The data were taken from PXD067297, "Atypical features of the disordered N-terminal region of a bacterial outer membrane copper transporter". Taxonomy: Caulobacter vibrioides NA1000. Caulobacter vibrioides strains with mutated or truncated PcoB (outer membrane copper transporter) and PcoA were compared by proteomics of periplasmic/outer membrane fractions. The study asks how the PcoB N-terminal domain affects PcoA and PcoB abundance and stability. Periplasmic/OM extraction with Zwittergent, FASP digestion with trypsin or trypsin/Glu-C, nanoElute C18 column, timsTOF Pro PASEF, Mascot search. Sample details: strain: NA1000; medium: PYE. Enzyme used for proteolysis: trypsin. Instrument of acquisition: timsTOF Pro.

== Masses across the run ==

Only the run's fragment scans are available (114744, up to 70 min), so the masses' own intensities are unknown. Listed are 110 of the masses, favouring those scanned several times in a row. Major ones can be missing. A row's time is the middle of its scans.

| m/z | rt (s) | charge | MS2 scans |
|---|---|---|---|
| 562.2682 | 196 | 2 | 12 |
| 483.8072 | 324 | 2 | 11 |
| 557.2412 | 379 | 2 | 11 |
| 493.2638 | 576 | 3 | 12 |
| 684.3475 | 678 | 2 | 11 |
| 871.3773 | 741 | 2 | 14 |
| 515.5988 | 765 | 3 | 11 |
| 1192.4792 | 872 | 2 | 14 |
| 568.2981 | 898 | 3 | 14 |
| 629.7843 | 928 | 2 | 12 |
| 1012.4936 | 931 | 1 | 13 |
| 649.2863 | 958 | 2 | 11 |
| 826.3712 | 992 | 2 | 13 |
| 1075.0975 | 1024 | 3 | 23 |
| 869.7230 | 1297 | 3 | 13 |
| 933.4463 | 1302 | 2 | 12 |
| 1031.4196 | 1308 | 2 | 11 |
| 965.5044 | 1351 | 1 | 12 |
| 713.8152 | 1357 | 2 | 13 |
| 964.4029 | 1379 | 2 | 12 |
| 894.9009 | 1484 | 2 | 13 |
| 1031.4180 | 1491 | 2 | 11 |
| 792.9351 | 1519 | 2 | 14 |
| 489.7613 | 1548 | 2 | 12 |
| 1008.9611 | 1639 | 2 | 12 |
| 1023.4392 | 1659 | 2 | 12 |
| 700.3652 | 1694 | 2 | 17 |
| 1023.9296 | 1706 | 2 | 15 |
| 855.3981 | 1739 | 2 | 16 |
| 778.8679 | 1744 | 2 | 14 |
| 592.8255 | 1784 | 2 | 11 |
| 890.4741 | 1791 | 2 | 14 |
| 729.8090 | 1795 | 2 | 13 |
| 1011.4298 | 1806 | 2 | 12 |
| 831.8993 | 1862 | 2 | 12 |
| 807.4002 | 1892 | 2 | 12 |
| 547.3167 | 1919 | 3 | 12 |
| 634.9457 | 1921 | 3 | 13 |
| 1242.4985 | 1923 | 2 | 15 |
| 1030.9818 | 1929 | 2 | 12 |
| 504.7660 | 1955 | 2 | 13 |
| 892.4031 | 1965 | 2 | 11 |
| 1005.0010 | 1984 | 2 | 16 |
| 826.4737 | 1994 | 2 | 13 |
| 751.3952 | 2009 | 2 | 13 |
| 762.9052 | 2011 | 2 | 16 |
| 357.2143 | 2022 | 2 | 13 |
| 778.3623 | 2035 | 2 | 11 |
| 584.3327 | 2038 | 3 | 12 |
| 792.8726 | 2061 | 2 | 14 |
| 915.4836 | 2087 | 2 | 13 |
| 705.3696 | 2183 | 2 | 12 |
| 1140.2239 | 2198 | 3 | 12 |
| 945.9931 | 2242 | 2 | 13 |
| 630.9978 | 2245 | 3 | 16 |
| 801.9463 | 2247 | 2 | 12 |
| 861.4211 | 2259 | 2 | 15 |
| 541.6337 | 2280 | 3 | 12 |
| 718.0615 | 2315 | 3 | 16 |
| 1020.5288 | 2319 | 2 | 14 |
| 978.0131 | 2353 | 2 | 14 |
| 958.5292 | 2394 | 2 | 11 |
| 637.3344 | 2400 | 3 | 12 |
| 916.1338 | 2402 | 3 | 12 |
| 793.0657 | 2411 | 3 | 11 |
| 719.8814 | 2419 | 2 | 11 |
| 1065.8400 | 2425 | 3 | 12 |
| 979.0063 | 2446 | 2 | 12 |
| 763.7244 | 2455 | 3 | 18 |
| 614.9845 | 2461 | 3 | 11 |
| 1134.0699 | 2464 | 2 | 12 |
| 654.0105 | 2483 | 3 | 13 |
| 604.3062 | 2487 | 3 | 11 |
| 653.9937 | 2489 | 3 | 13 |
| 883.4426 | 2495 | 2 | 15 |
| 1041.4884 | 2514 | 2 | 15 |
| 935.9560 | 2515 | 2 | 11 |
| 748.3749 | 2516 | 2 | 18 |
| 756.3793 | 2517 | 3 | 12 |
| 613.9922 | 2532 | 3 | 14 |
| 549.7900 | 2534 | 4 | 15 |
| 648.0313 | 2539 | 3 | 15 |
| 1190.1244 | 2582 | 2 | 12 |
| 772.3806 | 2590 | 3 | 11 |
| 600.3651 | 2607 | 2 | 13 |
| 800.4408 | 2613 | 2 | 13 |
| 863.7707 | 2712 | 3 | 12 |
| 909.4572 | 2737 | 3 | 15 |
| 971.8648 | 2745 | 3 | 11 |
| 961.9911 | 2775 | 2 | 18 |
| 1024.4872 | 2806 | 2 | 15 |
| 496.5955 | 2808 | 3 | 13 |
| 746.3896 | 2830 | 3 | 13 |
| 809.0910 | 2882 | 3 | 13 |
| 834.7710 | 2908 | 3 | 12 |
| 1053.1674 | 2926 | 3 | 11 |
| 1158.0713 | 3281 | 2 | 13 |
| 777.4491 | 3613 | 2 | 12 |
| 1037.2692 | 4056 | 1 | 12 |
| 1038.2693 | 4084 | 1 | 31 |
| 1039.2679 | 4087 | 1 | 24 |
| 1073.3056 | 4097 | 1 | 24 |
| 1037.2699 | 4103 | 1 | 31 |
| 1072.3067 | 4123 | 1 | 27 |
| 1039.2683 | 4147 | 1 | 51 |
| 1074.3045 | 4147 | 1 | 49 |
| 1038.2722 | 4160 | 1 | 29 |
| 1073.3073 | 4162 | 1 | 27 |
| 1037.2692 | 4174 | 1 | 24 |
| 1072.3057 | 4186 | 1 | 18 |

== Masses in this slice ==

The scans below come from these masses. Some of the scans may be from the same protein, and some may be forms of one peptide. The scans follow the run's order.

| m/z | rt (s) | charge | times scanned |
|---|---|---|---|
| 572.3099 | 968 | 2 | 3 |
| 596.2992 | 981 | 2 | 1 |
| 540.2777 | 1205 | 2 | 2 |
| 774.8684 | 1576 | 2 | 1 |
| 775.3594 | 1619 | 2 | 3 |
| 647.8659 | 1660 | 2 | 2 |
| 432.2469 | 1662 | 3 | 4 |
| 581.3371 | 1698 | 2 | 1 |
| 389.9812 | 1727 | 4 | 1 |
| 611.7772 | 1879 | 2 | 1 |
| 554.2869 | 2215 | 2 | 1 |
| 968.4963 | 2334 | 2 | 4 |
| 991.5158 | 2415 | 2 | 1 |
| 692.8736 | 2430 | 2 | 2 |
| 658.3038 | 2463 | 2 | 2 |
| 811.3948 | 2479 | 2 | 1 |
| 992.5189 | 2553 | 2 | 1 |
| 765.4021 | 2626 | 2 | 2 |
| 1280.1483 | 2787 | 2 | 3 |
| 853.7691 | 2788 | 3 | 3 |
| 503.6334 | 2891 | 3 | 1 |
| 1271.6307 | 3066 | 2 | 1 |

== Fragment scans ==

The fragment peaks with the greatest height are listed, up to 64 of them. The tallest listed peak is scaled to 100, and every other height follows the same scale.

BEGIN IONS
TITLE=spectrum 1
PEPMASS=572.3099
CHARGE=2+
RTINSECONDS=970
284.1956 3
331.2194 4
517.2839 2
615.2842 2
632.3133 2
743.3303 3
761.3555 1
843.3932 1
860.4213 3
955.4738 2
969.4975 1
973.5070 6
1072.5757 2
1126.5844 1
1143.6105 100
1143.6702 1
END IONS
Peptide candidates:
1. AVLVEDADRR (99%)
Source protein: Chromosome replication regulator protein HdaA (hdaA, A0A0H3C884)
Peak labels: 331.2194 (y2), 517.2839 (y4), 632.3133 (y5), 761.3555 (y6), 860.4213 (y7), 973.5070 (y8), 1072.5757 (y9), 284.1956 (b3), 969.4975 (b9), 615.2842 (y5-NH3), 843.3932 (y7-NH3), 1143.6105 (p)

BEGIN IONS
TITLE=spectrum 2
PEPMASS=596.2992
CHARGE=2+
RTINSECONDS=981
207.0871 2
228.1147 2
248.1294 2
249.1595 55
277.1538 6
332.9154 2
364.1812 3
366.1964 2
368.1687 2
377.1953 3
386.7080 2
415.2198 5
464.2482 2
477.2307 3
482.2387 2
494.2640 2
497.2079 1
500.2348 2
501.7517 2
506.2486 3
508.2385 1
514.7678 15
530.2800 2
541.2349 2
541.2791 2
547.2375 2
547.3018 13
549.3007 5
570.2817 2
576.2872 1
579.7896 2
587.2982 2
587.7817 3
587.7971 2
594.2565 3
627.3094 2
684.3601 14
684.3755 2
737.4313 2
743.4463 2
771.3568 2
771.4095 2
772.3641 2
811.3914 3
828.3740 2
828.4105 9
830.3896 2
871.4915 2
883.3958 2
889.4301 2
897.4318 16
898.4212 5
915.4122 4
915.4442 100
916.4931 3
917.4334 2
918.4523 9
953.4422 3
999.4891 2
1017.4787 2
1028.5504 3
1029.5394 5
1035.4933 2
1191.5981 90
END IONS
Peptide candidates:
1. YISGSHQMLR (99%)
Source protein: Bifunctional protein HldE (hldE, Q9A2C5)
Peak labels: 547.3018 (y4), 684.3601 (y5), 828.4105 (y7), 915.4442 (y8), 514.7678 (y9^2), 277.1538 (b2), 508.2385 (b5), 1017.4787 (b9), 377.1953 (y6-H2O^2), 811.3914 (y7-NH3), 897.4318 (y8-H2O), 898.4212 (y8-NH3), 500.2348 (b9-H2O^2), 249.1595 (a2), 587.2982 (p-H2O^2), 587.7817 (p-NH3^2), 1191.5981 (p), 587.7971 (p-H2O^2 iso1)

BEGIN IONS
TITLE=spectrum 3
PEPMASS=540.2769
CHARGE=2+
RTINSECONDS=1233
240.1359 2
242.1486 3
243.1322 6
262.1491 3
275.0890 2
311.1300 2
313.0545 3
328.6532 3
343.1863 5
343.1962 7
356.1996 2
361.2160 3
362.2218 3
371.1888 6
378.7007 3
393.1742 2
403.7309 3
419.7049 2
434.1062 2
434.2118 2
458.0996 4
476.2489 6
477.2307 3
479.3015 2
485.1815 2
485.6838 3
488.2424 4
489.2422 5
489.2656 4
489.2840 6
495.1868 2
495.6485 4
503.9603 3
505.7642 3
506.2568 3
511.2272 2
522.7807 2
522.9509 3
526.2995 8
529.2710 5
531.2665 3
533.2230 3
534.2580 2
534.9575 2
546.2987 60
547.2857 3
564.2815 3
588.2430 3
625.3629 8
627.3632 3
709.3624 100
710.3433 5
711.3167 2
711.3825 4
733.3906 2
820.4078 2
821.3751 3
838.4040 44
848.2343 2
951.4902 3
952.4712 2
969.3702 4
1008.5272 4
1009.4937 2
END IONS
Peptide candidates:
1. AGLEYGQVSR (99%)
Source protein: GumN superfamily protein (CCNA_00733, A0A0H3C5F2)
Peak labels: 262.1491 (y2), 361.2160 (y3), 489.2840 (y4), 546.2987 (y5), 709.3624 (y6), 838.4040 (y7), 419.7049 (y7^2), 951.4902 (y8), 476.2489 (y8^2), 1008.5272 (y9), 242.1486 (b3), 371.1888 (b4), 534.2580 (b5), 529.2710 (y5-NH3), 820.4078 (y7-H2O), 821.3751 (y7-NH3), 343.1962 (a4), 506.2568 (a5), 531.2665 (p-H2O^2), 243.1322 (LE internal)

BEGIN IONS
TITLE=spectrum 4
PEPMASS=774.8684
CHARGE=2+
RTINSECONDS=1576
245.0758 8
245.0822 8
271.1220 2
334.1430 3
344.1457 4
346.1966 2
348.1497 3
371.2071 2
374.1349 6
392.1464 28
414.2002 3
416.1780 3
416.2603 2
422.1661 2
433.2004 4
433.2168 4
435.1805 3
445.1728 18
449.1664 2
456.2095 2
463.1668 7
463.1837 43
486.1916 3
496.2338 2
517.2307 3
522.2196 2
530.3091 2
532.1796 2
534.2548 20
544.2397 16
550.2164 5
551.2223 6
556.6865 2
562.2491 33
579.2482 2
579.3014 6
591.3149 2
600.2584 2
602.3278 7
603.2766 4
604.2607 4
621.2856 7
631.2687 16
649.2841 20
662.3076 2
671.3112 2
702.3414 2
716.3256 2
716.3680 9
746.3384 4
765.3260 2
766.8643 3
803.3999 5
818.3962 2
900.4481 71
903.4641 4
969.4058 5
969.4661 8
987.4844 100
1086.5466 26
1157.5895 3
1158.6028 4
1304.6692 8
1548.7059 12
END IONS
Peptide candidates:
1. EDFAVSPSNGEAVAR (99%)
Source protein: Chromosome replication regulator protein HdaA (hdaA, A0A0H3C884)
Peak labels: 416.2603 (y4), 602.3278 (y6), 716.3680 (y7), 803.3999 (y8), 900.4481 (y9), 987.4844 (y10), 1086.5466 (y11), 1157.5895 (y12), 579.3014 (y12^2), 1304.6692 (y13), 245.0758 (b2), 392.1464 (b3), 463.1837 (b4), 562.2491 (b5), 649.2841 (b6), 746.3384 (b7), 969.4661 (y10-H2O), 374.1349 (b3-H2O), 445.1728 (b4-H2O), 544.2397 (b5-H2O), 631.2687 (b6-H2O), 534.2548 (a5), 621.2856 (a6), 1158.6028 (y12 iso1)

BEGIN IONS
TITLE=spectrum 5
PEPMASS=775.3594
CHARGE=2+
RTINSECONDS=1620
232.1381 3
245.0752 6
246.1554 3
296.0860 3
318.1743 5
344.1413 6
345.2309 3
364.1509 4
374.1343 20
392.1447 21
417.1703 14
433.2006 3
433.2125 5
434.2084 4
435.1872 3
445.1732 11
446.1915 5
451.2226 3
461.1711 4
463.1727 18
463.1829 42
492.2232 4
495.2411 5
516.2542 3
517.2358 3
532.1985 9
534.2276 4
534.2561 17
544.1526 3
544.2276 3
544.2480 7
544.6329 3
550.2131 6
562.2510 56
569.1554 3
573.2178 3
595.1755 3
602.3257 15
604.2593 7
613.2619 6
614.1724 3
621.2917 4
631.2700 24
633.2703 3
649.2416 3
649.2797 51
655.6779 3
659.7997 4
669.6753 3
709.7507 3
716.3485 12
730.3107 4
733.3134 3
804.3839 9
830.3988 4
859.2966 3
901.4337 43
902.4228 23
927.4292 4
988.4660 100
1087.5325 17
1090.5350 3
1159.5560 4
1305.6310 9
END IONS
Compared with scan 4, the neutral mass is about 0.98 Da heavier. Recurring here: that scan's b2, b3, b4, b5, b6 and y6. Shifted by that mass: scan 4's y8 to 804.3839, y9 to 901.4337, y10 to 988.4660, y11 to 1087.5325, y13 to 1305.6310.
Peptide candidates:
1. EDFAVSPSN[Deamidated]GEAVAR (95%)
Source protein: Chromosome replication regulator protein HdaA (hdaA, A0A0H3C884)
Peak labels: 246.1554 (y2), 602.3257 (y6), 804.3839 (y8), 901.4337 (y9), 451.2226 (y9^2), 988.4660 (y10), 1087.5325 (y11), 1305.6310 (y13), 245.0752 (b2), 392.1447 (b3), 463.1829 (b4), 562.2510 (b5), 649.2797 (b6), 374.1343 (b3-H2O), 445.1732 (b4-H2O), 544.2480 (b5-H2O), 631.2700 (b6-H2O), 364.1509 (a3), 435.1872 (a4), 534.2561 (a5)

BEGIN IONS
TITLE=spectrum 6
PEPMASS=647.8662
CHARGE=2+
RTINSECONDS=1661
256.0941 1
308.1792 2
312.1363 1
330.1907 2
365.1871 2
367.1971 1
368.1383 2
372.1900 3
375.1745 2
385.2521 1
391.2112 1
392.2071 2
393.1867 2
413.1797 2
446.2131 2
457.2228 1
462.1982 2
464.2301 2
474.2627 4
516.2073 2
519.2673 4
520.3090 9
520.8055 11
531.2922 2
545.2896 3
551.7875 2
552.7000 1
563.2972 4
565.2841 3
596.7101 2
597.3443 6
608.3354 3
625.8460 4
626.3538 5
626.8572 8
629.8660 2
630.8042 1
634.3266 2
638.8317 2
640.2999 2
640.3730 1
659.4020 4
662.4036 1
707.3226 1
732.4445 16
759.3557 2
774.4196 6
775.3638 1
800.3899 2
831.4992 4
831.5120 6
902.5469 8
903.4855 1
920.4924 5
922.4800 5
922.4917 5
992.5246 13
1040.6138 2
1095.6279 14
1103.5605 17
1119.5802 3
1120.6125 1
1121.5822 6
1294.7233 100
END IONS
Peptide candidates:
1. TPGHAVAIYPIR (99%)
Source protein: GumN superfamily protein (CCNA_00733, A0A0H3C5F2)
Peak labels: 385.2521 (y3), 732.4445 (y6), 831.5120 (y7), 902.5469 (y8), 520.3090 (y9^2), 597.3443 (y11^2), 393.1867 (b4), 464.2301 (b5), 563.2972 (b6), 634.3266 (b7), 1120.6125 (b11), 531.2922 (y4-NH3), 375.1745 (b4-H2O), 446.2131 (b5-H2O), 545.2896 (b6-H2O), 1294.7233 (p), 520.8055 (y9^2 iso1)

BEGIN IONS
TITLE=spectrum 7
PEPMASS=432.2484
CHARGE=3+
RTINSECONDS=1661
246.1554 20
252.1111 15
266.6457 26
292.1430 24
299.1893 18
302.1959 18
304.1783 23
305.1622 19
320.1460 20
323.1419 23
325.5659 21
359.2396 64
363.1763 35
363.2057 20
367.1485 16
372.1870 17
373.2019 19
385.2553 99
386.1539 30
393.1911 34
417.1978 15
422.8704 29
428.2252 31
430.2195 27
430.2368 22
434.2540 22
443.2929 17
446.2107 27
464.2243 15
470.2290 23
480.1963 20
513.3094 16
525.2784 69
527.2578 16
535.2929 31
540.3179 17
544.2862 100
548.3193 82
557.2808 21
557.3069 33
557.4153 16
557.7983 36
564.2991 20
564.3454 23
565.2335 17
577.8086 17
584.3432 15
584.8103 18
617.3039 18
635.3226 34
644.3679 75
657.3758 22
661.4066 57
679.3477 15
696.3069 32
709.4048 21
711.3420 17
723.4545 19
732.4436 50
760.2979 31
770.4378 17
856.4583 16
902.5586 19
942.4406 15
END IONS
The same neutral mass as scan 6, at another charge and at about the same time. Shared peaks include that scan's b4, b5, y3, y6 and y8.
Peptide candidates:
1. TPGHAVAIYPIR (99%)
Source protein: GumN superfamily protein (CCNA_00733, A0A0H3C5F2)
Peak labels: 385.2553 (y3), 548.3193 (y4), 661.4066 (y5), 732.4436 (y6), 902.5586 (y8), 393.1911 (b4), 464.2243 (b5), 644.3679 (y5-NH3), 446.2107 (b5-H2O), 292.1430 (PGH internal), 363.1763 (PGHA internal)

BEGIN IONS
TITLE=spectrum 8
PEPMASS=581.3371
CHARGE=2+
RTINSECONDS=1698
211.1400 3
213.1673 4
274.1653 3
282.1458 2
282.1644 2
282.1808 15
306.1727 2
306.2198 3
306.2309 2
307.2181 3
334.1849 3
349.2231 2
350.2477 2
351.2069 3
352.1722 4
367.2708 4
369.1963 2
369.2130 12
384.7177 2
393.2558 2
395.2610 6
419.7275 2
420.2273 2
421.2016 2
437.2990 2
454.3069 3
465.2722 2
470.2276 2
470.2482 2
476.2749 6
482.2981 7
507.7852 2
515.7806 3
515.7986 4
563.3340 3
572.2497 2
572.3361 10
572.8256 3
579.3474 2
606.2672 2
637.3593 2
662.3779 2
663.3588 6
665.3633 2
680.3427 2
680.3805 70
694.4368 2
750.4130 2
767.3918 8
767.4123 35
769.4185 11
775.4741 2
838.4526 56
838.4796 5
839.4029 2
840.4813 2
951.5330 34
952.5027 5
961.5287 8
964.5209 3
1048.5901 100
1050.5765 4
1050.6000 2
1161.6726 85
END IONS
Peptide candidates:
1. LPLASPLTHGR (99%)
Source protein: Chromosome replication regulator protein HdaA (hdaA, A0A0H3C884)
Peak labels: 369.1963 (y3), 470.2482 (y4), 680.3805 (y6), 767.4123 (y7), 838.4526 (y8), 419.7275 (y8^2), 951.5330 (y9), 476.2749 (y9^2), 1048.5901 (y10), 211.1400 (b2), 395.2610 (b4), 482.2981 (b5), 579.3474 (b6), 352.1722 (y3-NH3), 662.3779 (y6-H2O), 663.3588 (y6-NH3), 515.7986 (y10-H2O^2), 306.2198 (b3-H2O), 775.4741 (b8-H2O), 367.2708 (a4), 572.3361 (p-H2O^2), 572.8256 (p-NH3^2), 1161.6726 (p), 282.1808 (PLA internal), 369.2130 (PLAS internal), 420.2273 (y8^2 iso1)

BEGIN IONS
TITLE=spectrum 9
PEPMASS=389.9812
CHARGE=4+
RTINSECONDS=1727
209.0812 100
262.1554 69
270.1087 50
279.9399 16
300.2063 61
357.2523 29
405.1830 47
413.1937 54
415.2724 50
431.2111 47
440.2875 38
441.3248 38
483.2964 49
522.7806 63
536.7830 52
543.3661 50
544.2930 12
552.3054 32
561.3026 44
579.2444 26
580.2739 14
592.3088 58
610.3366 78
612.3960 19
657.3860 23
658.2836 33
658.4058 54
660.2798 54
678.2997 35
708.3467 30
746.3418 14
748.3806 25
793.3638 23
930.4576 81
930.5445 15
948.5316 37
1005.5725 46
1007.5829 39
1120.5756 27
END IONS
Peptide candidates: unassigned

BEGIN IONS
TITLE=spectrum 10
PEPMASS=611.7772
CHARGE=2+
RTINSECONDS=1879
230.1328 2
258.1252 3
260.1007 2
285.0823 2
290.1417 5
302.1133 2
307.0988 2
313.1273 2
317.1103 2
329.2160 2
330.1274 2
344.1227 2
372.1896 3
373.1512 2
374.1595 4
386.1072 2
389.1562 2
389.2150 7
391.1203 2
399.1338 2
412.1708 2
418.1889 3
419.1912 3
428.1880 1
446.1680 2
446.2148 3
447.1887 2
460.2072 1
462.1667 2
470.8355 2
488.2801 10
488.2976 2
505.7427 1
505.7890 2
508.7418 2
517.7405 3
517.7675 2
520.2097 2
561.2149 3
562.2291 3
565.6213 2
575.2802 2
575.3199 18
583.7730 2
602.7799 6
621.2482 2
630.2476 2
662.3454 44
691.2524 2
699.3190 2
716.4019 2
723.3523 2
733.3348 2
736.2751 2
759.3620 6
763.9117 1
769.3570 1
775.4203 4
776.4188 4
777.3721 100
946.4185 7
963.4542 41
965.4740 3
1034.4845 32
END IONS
Peptide candidates:
1. GMAWDSSVVDR (99%)
Source protein: GumN superfamily protein (CCNA_00733, A0A0H3C5F2)
Peak labels: 290.1417 (y2), 389.2150 (y3), 488.2801 (y4), 575.3199 (y5), 662.3454 (y6), 777.3721 (y7), 963.4542 (y8), 1034.4845 (y9), 517.7405 (y9^2), 561.2149 (b5), 372.1896 (y3-NH3), 759.3620 (y7-H2O), 946.4185 (y8-NH3), 508.7418 (y9-H2O^2), 602.7799 (p-H2O^2), 258.1252 (AW internal), 302.1133 (WD internal), 373.1512 (AWD internal)

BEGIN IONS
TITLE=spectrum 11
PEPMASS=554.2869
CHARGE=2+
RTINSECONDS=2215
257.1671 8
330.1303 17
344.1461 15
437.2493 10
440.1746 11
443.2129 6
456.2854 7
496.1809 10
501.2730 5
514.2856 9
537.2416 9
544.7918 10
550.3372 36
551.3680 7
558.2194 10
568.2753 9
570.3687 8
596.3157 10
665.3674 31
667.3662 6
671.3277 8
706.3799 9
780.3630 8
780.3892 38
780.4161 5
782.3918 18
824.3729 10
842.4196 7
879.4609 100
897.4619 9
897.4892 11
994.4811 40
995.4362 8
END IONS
Peptide candidates:
1. LDVDDLYVR (99%)
Source protein: Nucleobase-cation-symport-1 (NCS1) transporter (CCNA_02432, A0A0H3C9R7)
Peak labels: 437.2493 (y3), 550.3372 (y4), 665.3674 (y5), 780.3892 (y6), 879.4609 (y7), 994.4811 (y8), 443.2129 (b4), 671.3277 (b6), 330.1303 (DVD internal), 344.1461 (DDL internal)

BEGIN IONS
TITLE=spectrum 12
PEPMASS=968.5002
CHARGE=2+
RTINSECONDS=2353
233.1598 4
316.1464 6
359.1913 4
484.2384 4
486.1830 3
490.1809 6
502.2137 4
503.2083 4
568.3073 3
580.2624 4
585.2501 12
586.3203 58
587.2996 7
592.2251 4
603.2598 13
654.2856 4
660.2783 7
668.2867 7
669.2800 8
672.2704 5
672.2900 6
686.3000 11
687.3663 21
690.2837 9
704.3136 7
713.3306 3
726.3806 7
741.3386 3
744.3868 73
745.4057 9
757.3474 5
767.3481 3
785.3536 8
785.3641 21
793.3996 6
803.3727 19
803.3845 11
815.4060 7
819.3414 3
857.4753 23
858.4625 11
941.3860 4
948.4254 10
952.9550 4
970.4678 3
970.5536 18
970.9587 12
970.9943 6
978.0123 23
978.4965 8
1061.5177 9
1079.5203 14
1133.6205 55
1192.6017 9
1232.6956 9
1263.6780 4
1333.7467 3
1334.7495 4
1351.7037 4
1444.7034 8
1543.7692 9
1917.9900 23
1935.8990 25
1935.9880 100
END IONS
Peptide candidates:
1. ISDADTTVYILGTPGSTPK (99%)
Source protein: GumN superfamily protein (CCNA_00733, A0A0H3C5F2)
Peak labels: 586.3203 (y6), 687.3663 (y7), 744.3868 (y8), 857.4753 (y9), 970.5536 (y10), 1133.6205 (y11), 1232.6956 (y12), 1333.7467 (y13), 316.1464 (b3), 502.2137 (b5), 603.2598 (b6), 704.3136 (b7), 803.3727 (b8), 1079.5203 (b10), 1192.6017 (b11), 568.3073 (y6-H2O), 726.3806 (y8-H2O), 585.2501 (b6-H2O), 686.3000 (b7-H2O), 785.3641 (b8-H2O), 948.4254 (b9-H2O), 1061.5177 (b10-H2O), 1935.9880 (p), 1334.7495 (y13 iso1)

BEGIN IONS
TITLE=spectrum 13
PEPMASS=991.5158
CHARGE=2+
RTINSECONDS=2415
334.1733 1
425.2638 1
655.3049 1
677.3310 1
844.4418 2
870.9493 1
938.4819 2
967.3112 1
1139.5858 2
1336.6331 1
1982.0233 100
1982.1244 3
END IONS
Peptide candidates:
1. LEWVLRPEDPASEAIEK (60%)
Source protein: Large-conductance mechanosensitive channel (mscL, B8H6A4), if the peptide is right
Peak labels: 844.4418 (y8), 1982.0233 (p)

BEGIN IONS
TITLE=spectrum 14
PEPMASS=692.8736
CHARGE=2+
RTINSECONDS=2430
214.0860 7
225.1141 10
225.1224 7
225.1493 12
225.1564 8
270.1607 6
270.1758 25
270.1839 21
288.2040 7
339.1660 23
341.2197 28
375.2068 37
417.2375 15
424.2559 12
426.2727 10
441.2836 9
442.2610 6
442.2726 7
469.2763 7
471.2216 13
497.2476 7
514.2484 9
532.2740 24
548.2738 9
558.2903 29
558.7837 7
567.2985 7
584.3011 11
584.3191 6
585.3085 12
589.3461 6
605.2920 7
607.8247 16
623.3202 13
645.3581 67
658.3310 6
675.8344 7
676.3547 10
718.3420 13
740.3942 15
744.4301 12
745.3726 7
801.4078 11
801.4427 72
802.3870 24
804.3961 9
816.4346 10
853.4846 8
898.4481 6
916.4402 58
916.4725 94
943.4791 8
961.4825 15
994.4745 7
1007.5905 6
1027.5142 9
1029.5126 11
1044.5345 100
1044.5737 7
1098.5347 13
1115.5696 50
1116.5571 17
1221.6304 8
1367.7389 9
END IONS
Peptide candidates:
1. GLVAQDGVLDELR (99%)
Source protein: GumN superfamily protein (CCNA_00733, A0A0H3C5F2)
Peak labels: 288.2040 (y2), 532.2740 (y4), 645.3581 (y5), 744.4301 (y6), 801.4427 (y7), 916.4725 (y8), 1044.5345 (y9), 1115.5696 (y10), 558.2903 (y10^2), 607.8247 (y11^2), 270.1839 (b3), 341.2197 (b4), 469.2763 (b5), 584.3011 (b6), 740.3942 (b8), 853.4846 (b9), 1027.5142 (y9-NH3), 1098.5347 (y10-NH3), 623.3202 (b7-H2O), 441.2836 (a5)

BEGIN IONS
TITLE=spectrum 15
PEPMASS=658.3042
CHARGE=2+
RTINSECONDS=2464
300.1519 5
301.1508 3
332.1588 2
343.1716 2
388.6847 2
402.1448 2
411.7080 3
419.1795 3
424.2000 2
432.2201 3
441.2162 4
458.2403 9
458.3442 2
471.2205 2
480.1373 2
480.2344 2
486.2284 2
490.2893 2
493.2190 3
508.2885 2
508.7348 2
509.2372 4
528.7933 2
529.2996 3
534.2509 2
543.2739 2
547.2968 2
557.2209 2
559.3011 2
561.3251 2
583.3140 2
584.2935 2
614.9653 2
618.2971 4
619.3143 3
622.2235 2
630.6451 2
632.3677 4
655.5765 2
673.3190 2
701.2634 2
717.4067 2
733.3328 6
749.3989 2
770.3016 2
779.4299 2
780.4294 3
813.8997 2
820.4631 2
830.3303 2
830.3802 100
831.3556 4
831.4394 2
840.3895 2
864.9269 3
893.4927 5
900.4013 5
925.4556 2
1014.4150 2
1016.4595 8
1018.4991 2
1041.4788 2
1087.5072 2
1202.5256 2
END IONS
Peptide candidates:
1. LDAWPDWAEGR (99%)
Source protein: Chromosome replication regulator protein HdaA (hdaA, A0A0H3C884)
Peak labels: 432.2201 (y4), 618.2971 (y5), 733.3328 (y6), 830.3802 (y7), 1016.4595 (y8), 508.7348 (y8^2), 1087.5072 (y9), 1202.5256 (y10), 300.1519 (b3), 486.2284 (b4), 343.1716 (y3-H2O), 458.2403 (a4)

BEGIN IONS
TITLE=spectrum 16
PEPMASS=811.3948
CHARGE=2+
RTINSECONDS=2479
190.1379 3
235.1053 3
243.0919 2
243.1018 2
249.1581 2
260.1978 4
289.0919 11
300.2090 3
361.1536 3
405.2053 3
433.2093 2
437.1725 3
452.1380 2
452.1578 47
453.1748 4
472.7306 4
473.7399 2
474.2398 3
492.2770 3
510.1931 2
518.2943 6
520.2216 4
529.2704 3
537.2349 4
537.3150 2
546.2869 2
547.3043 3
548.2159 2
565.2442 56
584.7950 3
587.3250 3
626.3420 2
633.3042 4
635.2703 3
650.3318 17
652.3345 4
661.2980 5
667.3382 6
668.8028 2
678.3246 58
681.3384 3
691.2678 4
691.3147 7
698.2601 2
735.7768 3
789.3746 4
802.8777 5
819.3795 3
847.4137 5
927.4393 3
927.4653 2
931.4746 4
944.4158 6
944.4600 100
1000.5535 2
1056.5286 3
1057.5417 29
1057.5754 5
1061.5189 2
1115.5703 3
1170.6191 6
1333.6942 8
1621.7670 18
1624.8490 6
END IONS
Peptide candidates:
1. C[Carbamidomethyl]QYLLPGVAEMGQR (90%)
Source protein: GumN superfamily protein (CCNA_00733, A0A0H3C5F2)
Peak labels: 691.3147 (y6), 847.4137 (y8), 944.4600 (y9), 472.7306 (y9^2), 1057.5417 (y10), 529.2704 (y10^2), 1170.6191 (y11), 1333.6942 (y12), 667.3382 (y12^2), 289.0919 (b2), 452.1578 (b3), 565.2442 (b4), 678.3246 (b5), 931.4746 (b8), 927.4393 (y9-NH3), 548.2159 (b4-NH3), 661.2980 (b5-NH3), 650.3318 (a5), 802.8777 (p-NH3^2), 1621.7670 (p), 518.2943 (QYLL internal)

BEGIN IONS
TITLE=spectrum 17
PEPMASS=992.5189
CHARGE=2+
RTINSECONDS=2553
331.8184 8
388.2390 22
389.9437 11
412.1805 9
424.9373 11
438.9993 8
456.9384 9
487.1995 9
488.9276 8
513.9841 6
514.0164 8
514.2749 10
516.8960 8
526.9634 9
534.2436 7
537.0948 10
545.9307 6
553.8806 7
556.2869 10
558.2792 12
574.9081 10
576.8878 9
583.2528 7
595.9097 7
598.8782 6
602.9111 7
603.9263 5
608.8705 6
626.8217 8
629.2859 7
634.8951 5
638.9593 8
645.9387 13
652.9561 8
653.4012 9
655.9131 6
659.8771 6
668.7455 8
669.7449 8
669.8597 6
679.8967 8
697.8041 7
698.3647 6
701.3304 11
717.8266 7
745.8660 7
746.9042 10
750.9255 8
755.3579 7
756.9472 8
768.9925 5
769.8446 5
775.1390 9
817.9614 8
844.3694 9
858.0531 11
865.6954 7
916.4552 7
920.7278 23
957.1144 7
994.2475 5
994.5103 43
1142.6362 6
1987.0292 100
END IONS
Peptide candidates:
1. SAAEAQAAAALLAEAAADGRR (60%)
Source protein: Chromosome replication regulator protein HdaA (hdaA, A0A0H3C884), if the peptide is right
Peak labels: 388.2390 (y3), 916.4552 (y9), 1142.6362 (y11), 629.2859 (b7), 556.2869 (y5-H2O), 698.3647 (y7-H2O), 669.8597 (y14-NH3^2), 412.1805 (b5-H2O)

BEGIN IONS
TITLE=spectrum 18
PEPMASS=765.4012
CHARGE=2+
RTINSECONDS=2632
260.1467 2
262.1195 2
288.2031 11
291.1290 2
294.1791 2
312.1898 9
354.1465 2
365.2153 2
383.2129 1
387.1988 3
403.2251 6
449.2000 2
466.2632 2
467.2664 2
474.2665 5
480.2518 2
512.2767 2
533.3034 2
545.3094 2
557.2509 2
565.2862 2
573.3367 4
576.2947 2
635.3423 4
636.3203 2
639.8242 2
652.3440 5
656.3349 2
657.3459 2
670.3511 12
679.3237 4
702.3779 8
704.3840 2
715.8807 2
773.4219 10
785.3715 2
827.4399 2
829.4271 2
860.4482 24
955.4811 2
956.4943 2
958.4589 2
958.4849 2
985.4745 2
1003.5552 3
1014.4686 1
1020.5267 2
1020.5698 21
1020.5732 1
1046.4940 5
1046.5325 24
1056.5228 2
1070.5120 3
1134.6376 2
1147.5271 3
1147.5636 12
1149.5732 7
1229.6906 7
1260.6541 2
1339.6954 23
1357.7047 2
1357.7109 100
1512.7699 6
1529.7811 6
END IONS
Peptide candidates:
1. TAPLTWSAEVADLR (99%)
Source protein: Chromosome replication regulator protein HdaA (hdaA, A0A0H3C884)
Peak labels: 288.2031 (y2), 403.2251 (y3), 474.2665 (y4), 573.3367 (y5), 702.3779 (y6), 773.4219 (y7), 860.4482 (y8), 1046.5325 (y9), 1147.5636 (y10), 1260.6541 (y11), 1357.7109 (y12), 670.3511 (b6), 1056.5228 (b10), 565.2862 (y10-H2O^2), 1339.6954 (y12-H2O), 365.2153 (b4-H2O), 466.2632 (b5-H2O), 652.3440 (b6-H2O), 294.1791 (PLT-H2O internal), 312.1898 (PLT internal)

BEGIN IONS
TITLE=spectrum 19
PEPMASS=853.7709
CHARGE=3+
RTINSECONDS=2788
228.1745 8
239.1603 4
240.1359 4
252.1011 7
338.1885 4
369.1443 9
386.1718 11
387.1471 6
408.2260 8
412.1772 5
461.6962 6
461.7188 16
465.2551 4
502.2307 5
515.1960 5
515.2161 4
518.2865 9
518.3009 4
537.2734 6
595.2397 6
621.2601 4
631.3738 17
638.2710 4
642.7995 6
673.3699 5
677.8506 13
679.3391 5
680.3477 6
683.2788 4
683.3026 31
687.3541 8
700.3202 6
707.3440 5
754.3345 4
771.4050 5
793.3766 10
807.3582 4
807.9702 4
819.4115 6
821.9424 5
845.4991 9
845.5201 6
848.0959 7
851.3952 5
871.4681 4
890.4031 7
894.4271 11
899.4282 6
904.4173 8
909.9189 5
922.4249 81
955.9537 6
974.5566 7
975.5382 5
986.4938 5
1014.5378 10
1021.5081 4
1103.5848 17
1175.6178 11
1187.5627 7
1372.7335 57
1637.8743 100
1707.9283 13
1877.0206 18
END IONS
Peptide candidates:
1. QDAAEPAPAAPPAPTAEETLLTEIR (90%)
Source protein: Large-conductance mechanosensitive channel (mscL, B8H6A4)
Peak labels: 518.2865 (y4), 631.3738 (y5), 845.4991 (y7), 974.5566 (y8), 1103.5848 (y9), 1372.7335 (y12), 1637.8743 (y15), 1877.0206 (y18), 386.1718 (b4), 515.2161 (b5), 683.3026 (b7), 851.3952 (b9), 922.4249 (b10), 1187.5627 (b13), 1014.5378 (y20-NH3^2), 369.1443 (b4-NH3), 595.2397 (b6-NH3), 904.4173 (b10-H2O), 894.4271 (a10), 848.0959 (p-NH3^3), 240.1359 (APA internal), 408.2260 (PAPAA internal)

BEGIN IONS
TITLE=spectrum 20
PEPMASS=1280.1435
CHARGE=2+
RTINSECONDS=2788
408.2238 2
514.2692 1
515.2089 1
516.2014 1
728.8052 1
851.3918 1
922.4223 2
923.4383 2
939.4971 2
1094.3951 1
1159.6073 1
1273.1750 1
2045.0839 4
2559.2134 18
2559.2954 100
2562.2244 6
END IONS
Same neutral mass as scan 19, at another charge and at about the same time. The peaks in common include scan 19's b5, b9 and b10.
Peptide candidates:
1. QDAAEPAPAAPPAPTAEETLLTEIR (60%)
Source protein: Large-conductance mechanosensitive channel (mscL, B8H6A4), if the peptide is right
Peak labels: 2045.0839 (y20), 515.2089 (b5), 851.3918 (b9), 922.4223 (b10), 2559.2954 (p)

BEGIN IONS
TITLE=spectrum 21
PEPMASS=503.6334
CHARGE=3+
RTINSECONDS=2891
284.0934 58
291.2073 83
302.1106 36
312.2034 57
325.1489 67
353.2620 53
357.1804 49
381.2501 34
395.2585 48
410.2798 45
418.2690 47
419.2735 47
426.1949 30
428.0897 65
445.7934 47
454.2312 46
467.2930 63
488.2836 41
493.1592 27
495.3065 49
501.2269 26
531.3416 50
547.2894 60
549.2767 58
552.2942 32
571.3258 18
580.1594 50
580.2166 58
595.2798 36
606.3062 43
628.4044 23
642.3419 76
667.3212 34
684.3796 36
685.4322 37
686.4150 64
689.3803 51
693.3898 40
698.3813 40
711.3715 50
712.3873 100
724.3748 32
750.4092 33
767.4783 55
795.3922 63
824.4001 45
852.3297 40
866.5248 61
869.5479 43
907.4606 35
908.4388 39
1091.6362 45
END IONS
Peptide candidates:
1. DWKPLALGPLIASK (90%)
Source protein: GumN superfamily protein (CCNA_00733, A0A0H3C5F2)
Peak labels: 418.2690 (y4), 531.3416 (y5), 628.4044 (y6), 685.4322 (y7), 869.5479 (y9), 302.1106 (b2), 711.3715 (b6), 1091.6362 (b10)

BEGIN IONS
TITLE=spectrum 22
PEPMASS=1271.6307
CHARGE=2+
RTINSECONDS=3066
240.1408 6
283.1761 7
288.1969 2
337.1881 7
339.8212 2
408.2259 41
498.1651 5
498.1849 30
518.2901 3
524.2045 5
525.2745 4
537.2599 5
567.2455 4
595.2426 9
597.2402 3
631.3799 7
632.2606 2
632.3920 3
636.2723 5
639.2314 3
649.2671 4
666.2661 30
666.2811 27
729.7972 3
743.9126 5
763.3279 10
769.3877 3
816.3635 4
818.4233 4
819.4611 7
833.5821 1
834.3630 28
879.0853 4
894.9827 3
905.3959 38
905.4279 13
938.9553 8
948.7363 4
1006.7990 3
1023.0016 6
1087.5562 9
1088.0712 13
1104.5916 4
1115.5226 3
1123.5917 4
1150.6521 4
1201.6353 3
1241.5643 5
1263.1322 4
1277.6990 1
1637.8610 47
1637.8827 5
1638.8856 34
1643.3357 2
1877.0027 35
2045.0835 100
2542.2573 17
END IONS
Against scan 19, the neutral mass is about 17.04 Da lighter. Shared peaks include that scan's y4, y5, y15 and y18. Moved by the same mass: scan 19's b5 to 498.1849, b7 to 666.2661, b9 to 834.3630, b10 to 905.3959.
Peptide candidates:
1. [Gln->pyro-Glu]-QDAAEPAPAAPPAPTAEETLLTEIR (90%)
Source protein: Large-conductance mechanosensitive channel (mscL, B8H6A4)
Peak labels: 518.2901 (y4), 631.3799 (y5), 1637.8827 (y15), 1877.0027 (y18), 2045.0835 (y20), 1087.5562 (y21^2), 498.1849 (b5), 595.2426 (b6), 666.2661 (b7), 763.3279 (b8), 834.3630 (b9), 905.3959 (b10), 816.3635 (b9-H2O), 567.2455 (a6), 1263.1322 (p-NH3^2), 2542.2573 (p), 337.1881 (PAPA internal), 408.2259 (PAPAA internal)

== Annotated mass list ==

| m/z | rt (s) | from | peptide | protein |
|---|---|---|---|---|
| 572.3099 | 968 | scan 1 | AVLVEDADRR | hdaA |
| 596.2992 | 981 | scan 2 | YISGSHQMLR | hldE |
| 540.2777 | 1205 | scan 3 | AGLEYGQVSR | GumN superfamily protein (A0A0H3C5F2) |
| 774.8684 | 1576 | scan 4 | EDFAVSPSNGEAVAR | hdaA |
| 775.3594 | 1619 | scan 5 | EDFAVSPSN[Deamidated]GEAVAR | hdaA |
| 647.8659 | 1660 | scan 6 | TPGHAVAIYPIR | GumN superfamily protein (A0A0H3C5F2) |
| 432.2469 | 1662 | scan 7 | TPGHAVAIYPIR | GumN superfamily protein (A0A0H3C5F2) |
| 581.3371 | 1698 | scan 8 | LPLASPLTHGR | hdaA |
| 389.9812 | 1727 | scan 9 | no label | - |
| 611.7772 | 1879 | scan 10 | GMAWDSSVVDR | GumN superfamily protein (A0A0H3C5F2) |
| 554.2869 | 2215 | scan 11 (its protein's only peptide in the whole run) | LDVDDLYVR | Nucleobase-cation-symport-1 (NCS1) transporter (A0A0H3C9R7) (rests on one peptide) |
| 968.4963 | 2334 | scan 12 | ISDADTTVYILGTPGSTPK | GumN superfamily protein (A0A0H3C5F2) |
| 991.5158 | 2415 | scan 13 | LEWVLRPEDPASEAIEK (uncertain) | mscL, if the peptide is right |
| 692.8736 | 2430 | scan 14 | GLVAQDGVLDELR | GumN superfamily protein (A0A0H3C5F2) |
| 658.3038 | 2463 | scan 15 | LDAWPDWAEGR | hdaA |
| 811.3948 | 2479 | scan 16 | C[Carbamidomethyl]QYLLPGVAEMGQR | GumN superfamily protein (A0A0H3C5F2) |
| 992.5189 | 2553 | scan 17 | SAAEAQAAAALLAEAAADGRR (uncertain) | hdaA, if the peptide is right |
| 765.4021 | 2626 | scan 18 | TAPLTWSAEVADLR | hdaA |
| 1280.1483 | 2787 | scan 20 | QDAAEPAPAAPPAPTAEETLLTEIR (uncertain) | mscL, if the peptide is right |
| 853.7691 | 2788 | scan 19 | QDAAEPAPAAPPAPTAEETLLTEIR | mscL |
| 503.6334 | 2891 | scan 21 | DWKPLALGPLIASK | GumN superfamily protein (A0A0H3C5F2) |
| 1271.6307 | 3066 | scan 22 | [Gln->pyro-Glu]-QDAAEPAPAAPPAPTAEETLLTEIR | mscL |

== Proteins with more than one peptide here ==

- Scans 1, 4, 5, 8, 15 and 18: 5 peptides of Chromosome replication regulator protein HdaA (hdaA, A0A0H3C884). These scans cover residues 7-43, 89-98 and 129-142 of its 230 residues. Scan 17 may belong here too.
- Scans 3, 6, 7, 10, 12, 14, 16 and 21: 7 peptides of GumN superfamily protein (CCNA_00733, A0A0H3C5F2). These scans cover residues 48-77, 142-155, 160-169, 249-262 and 277-301 of its 312 residues.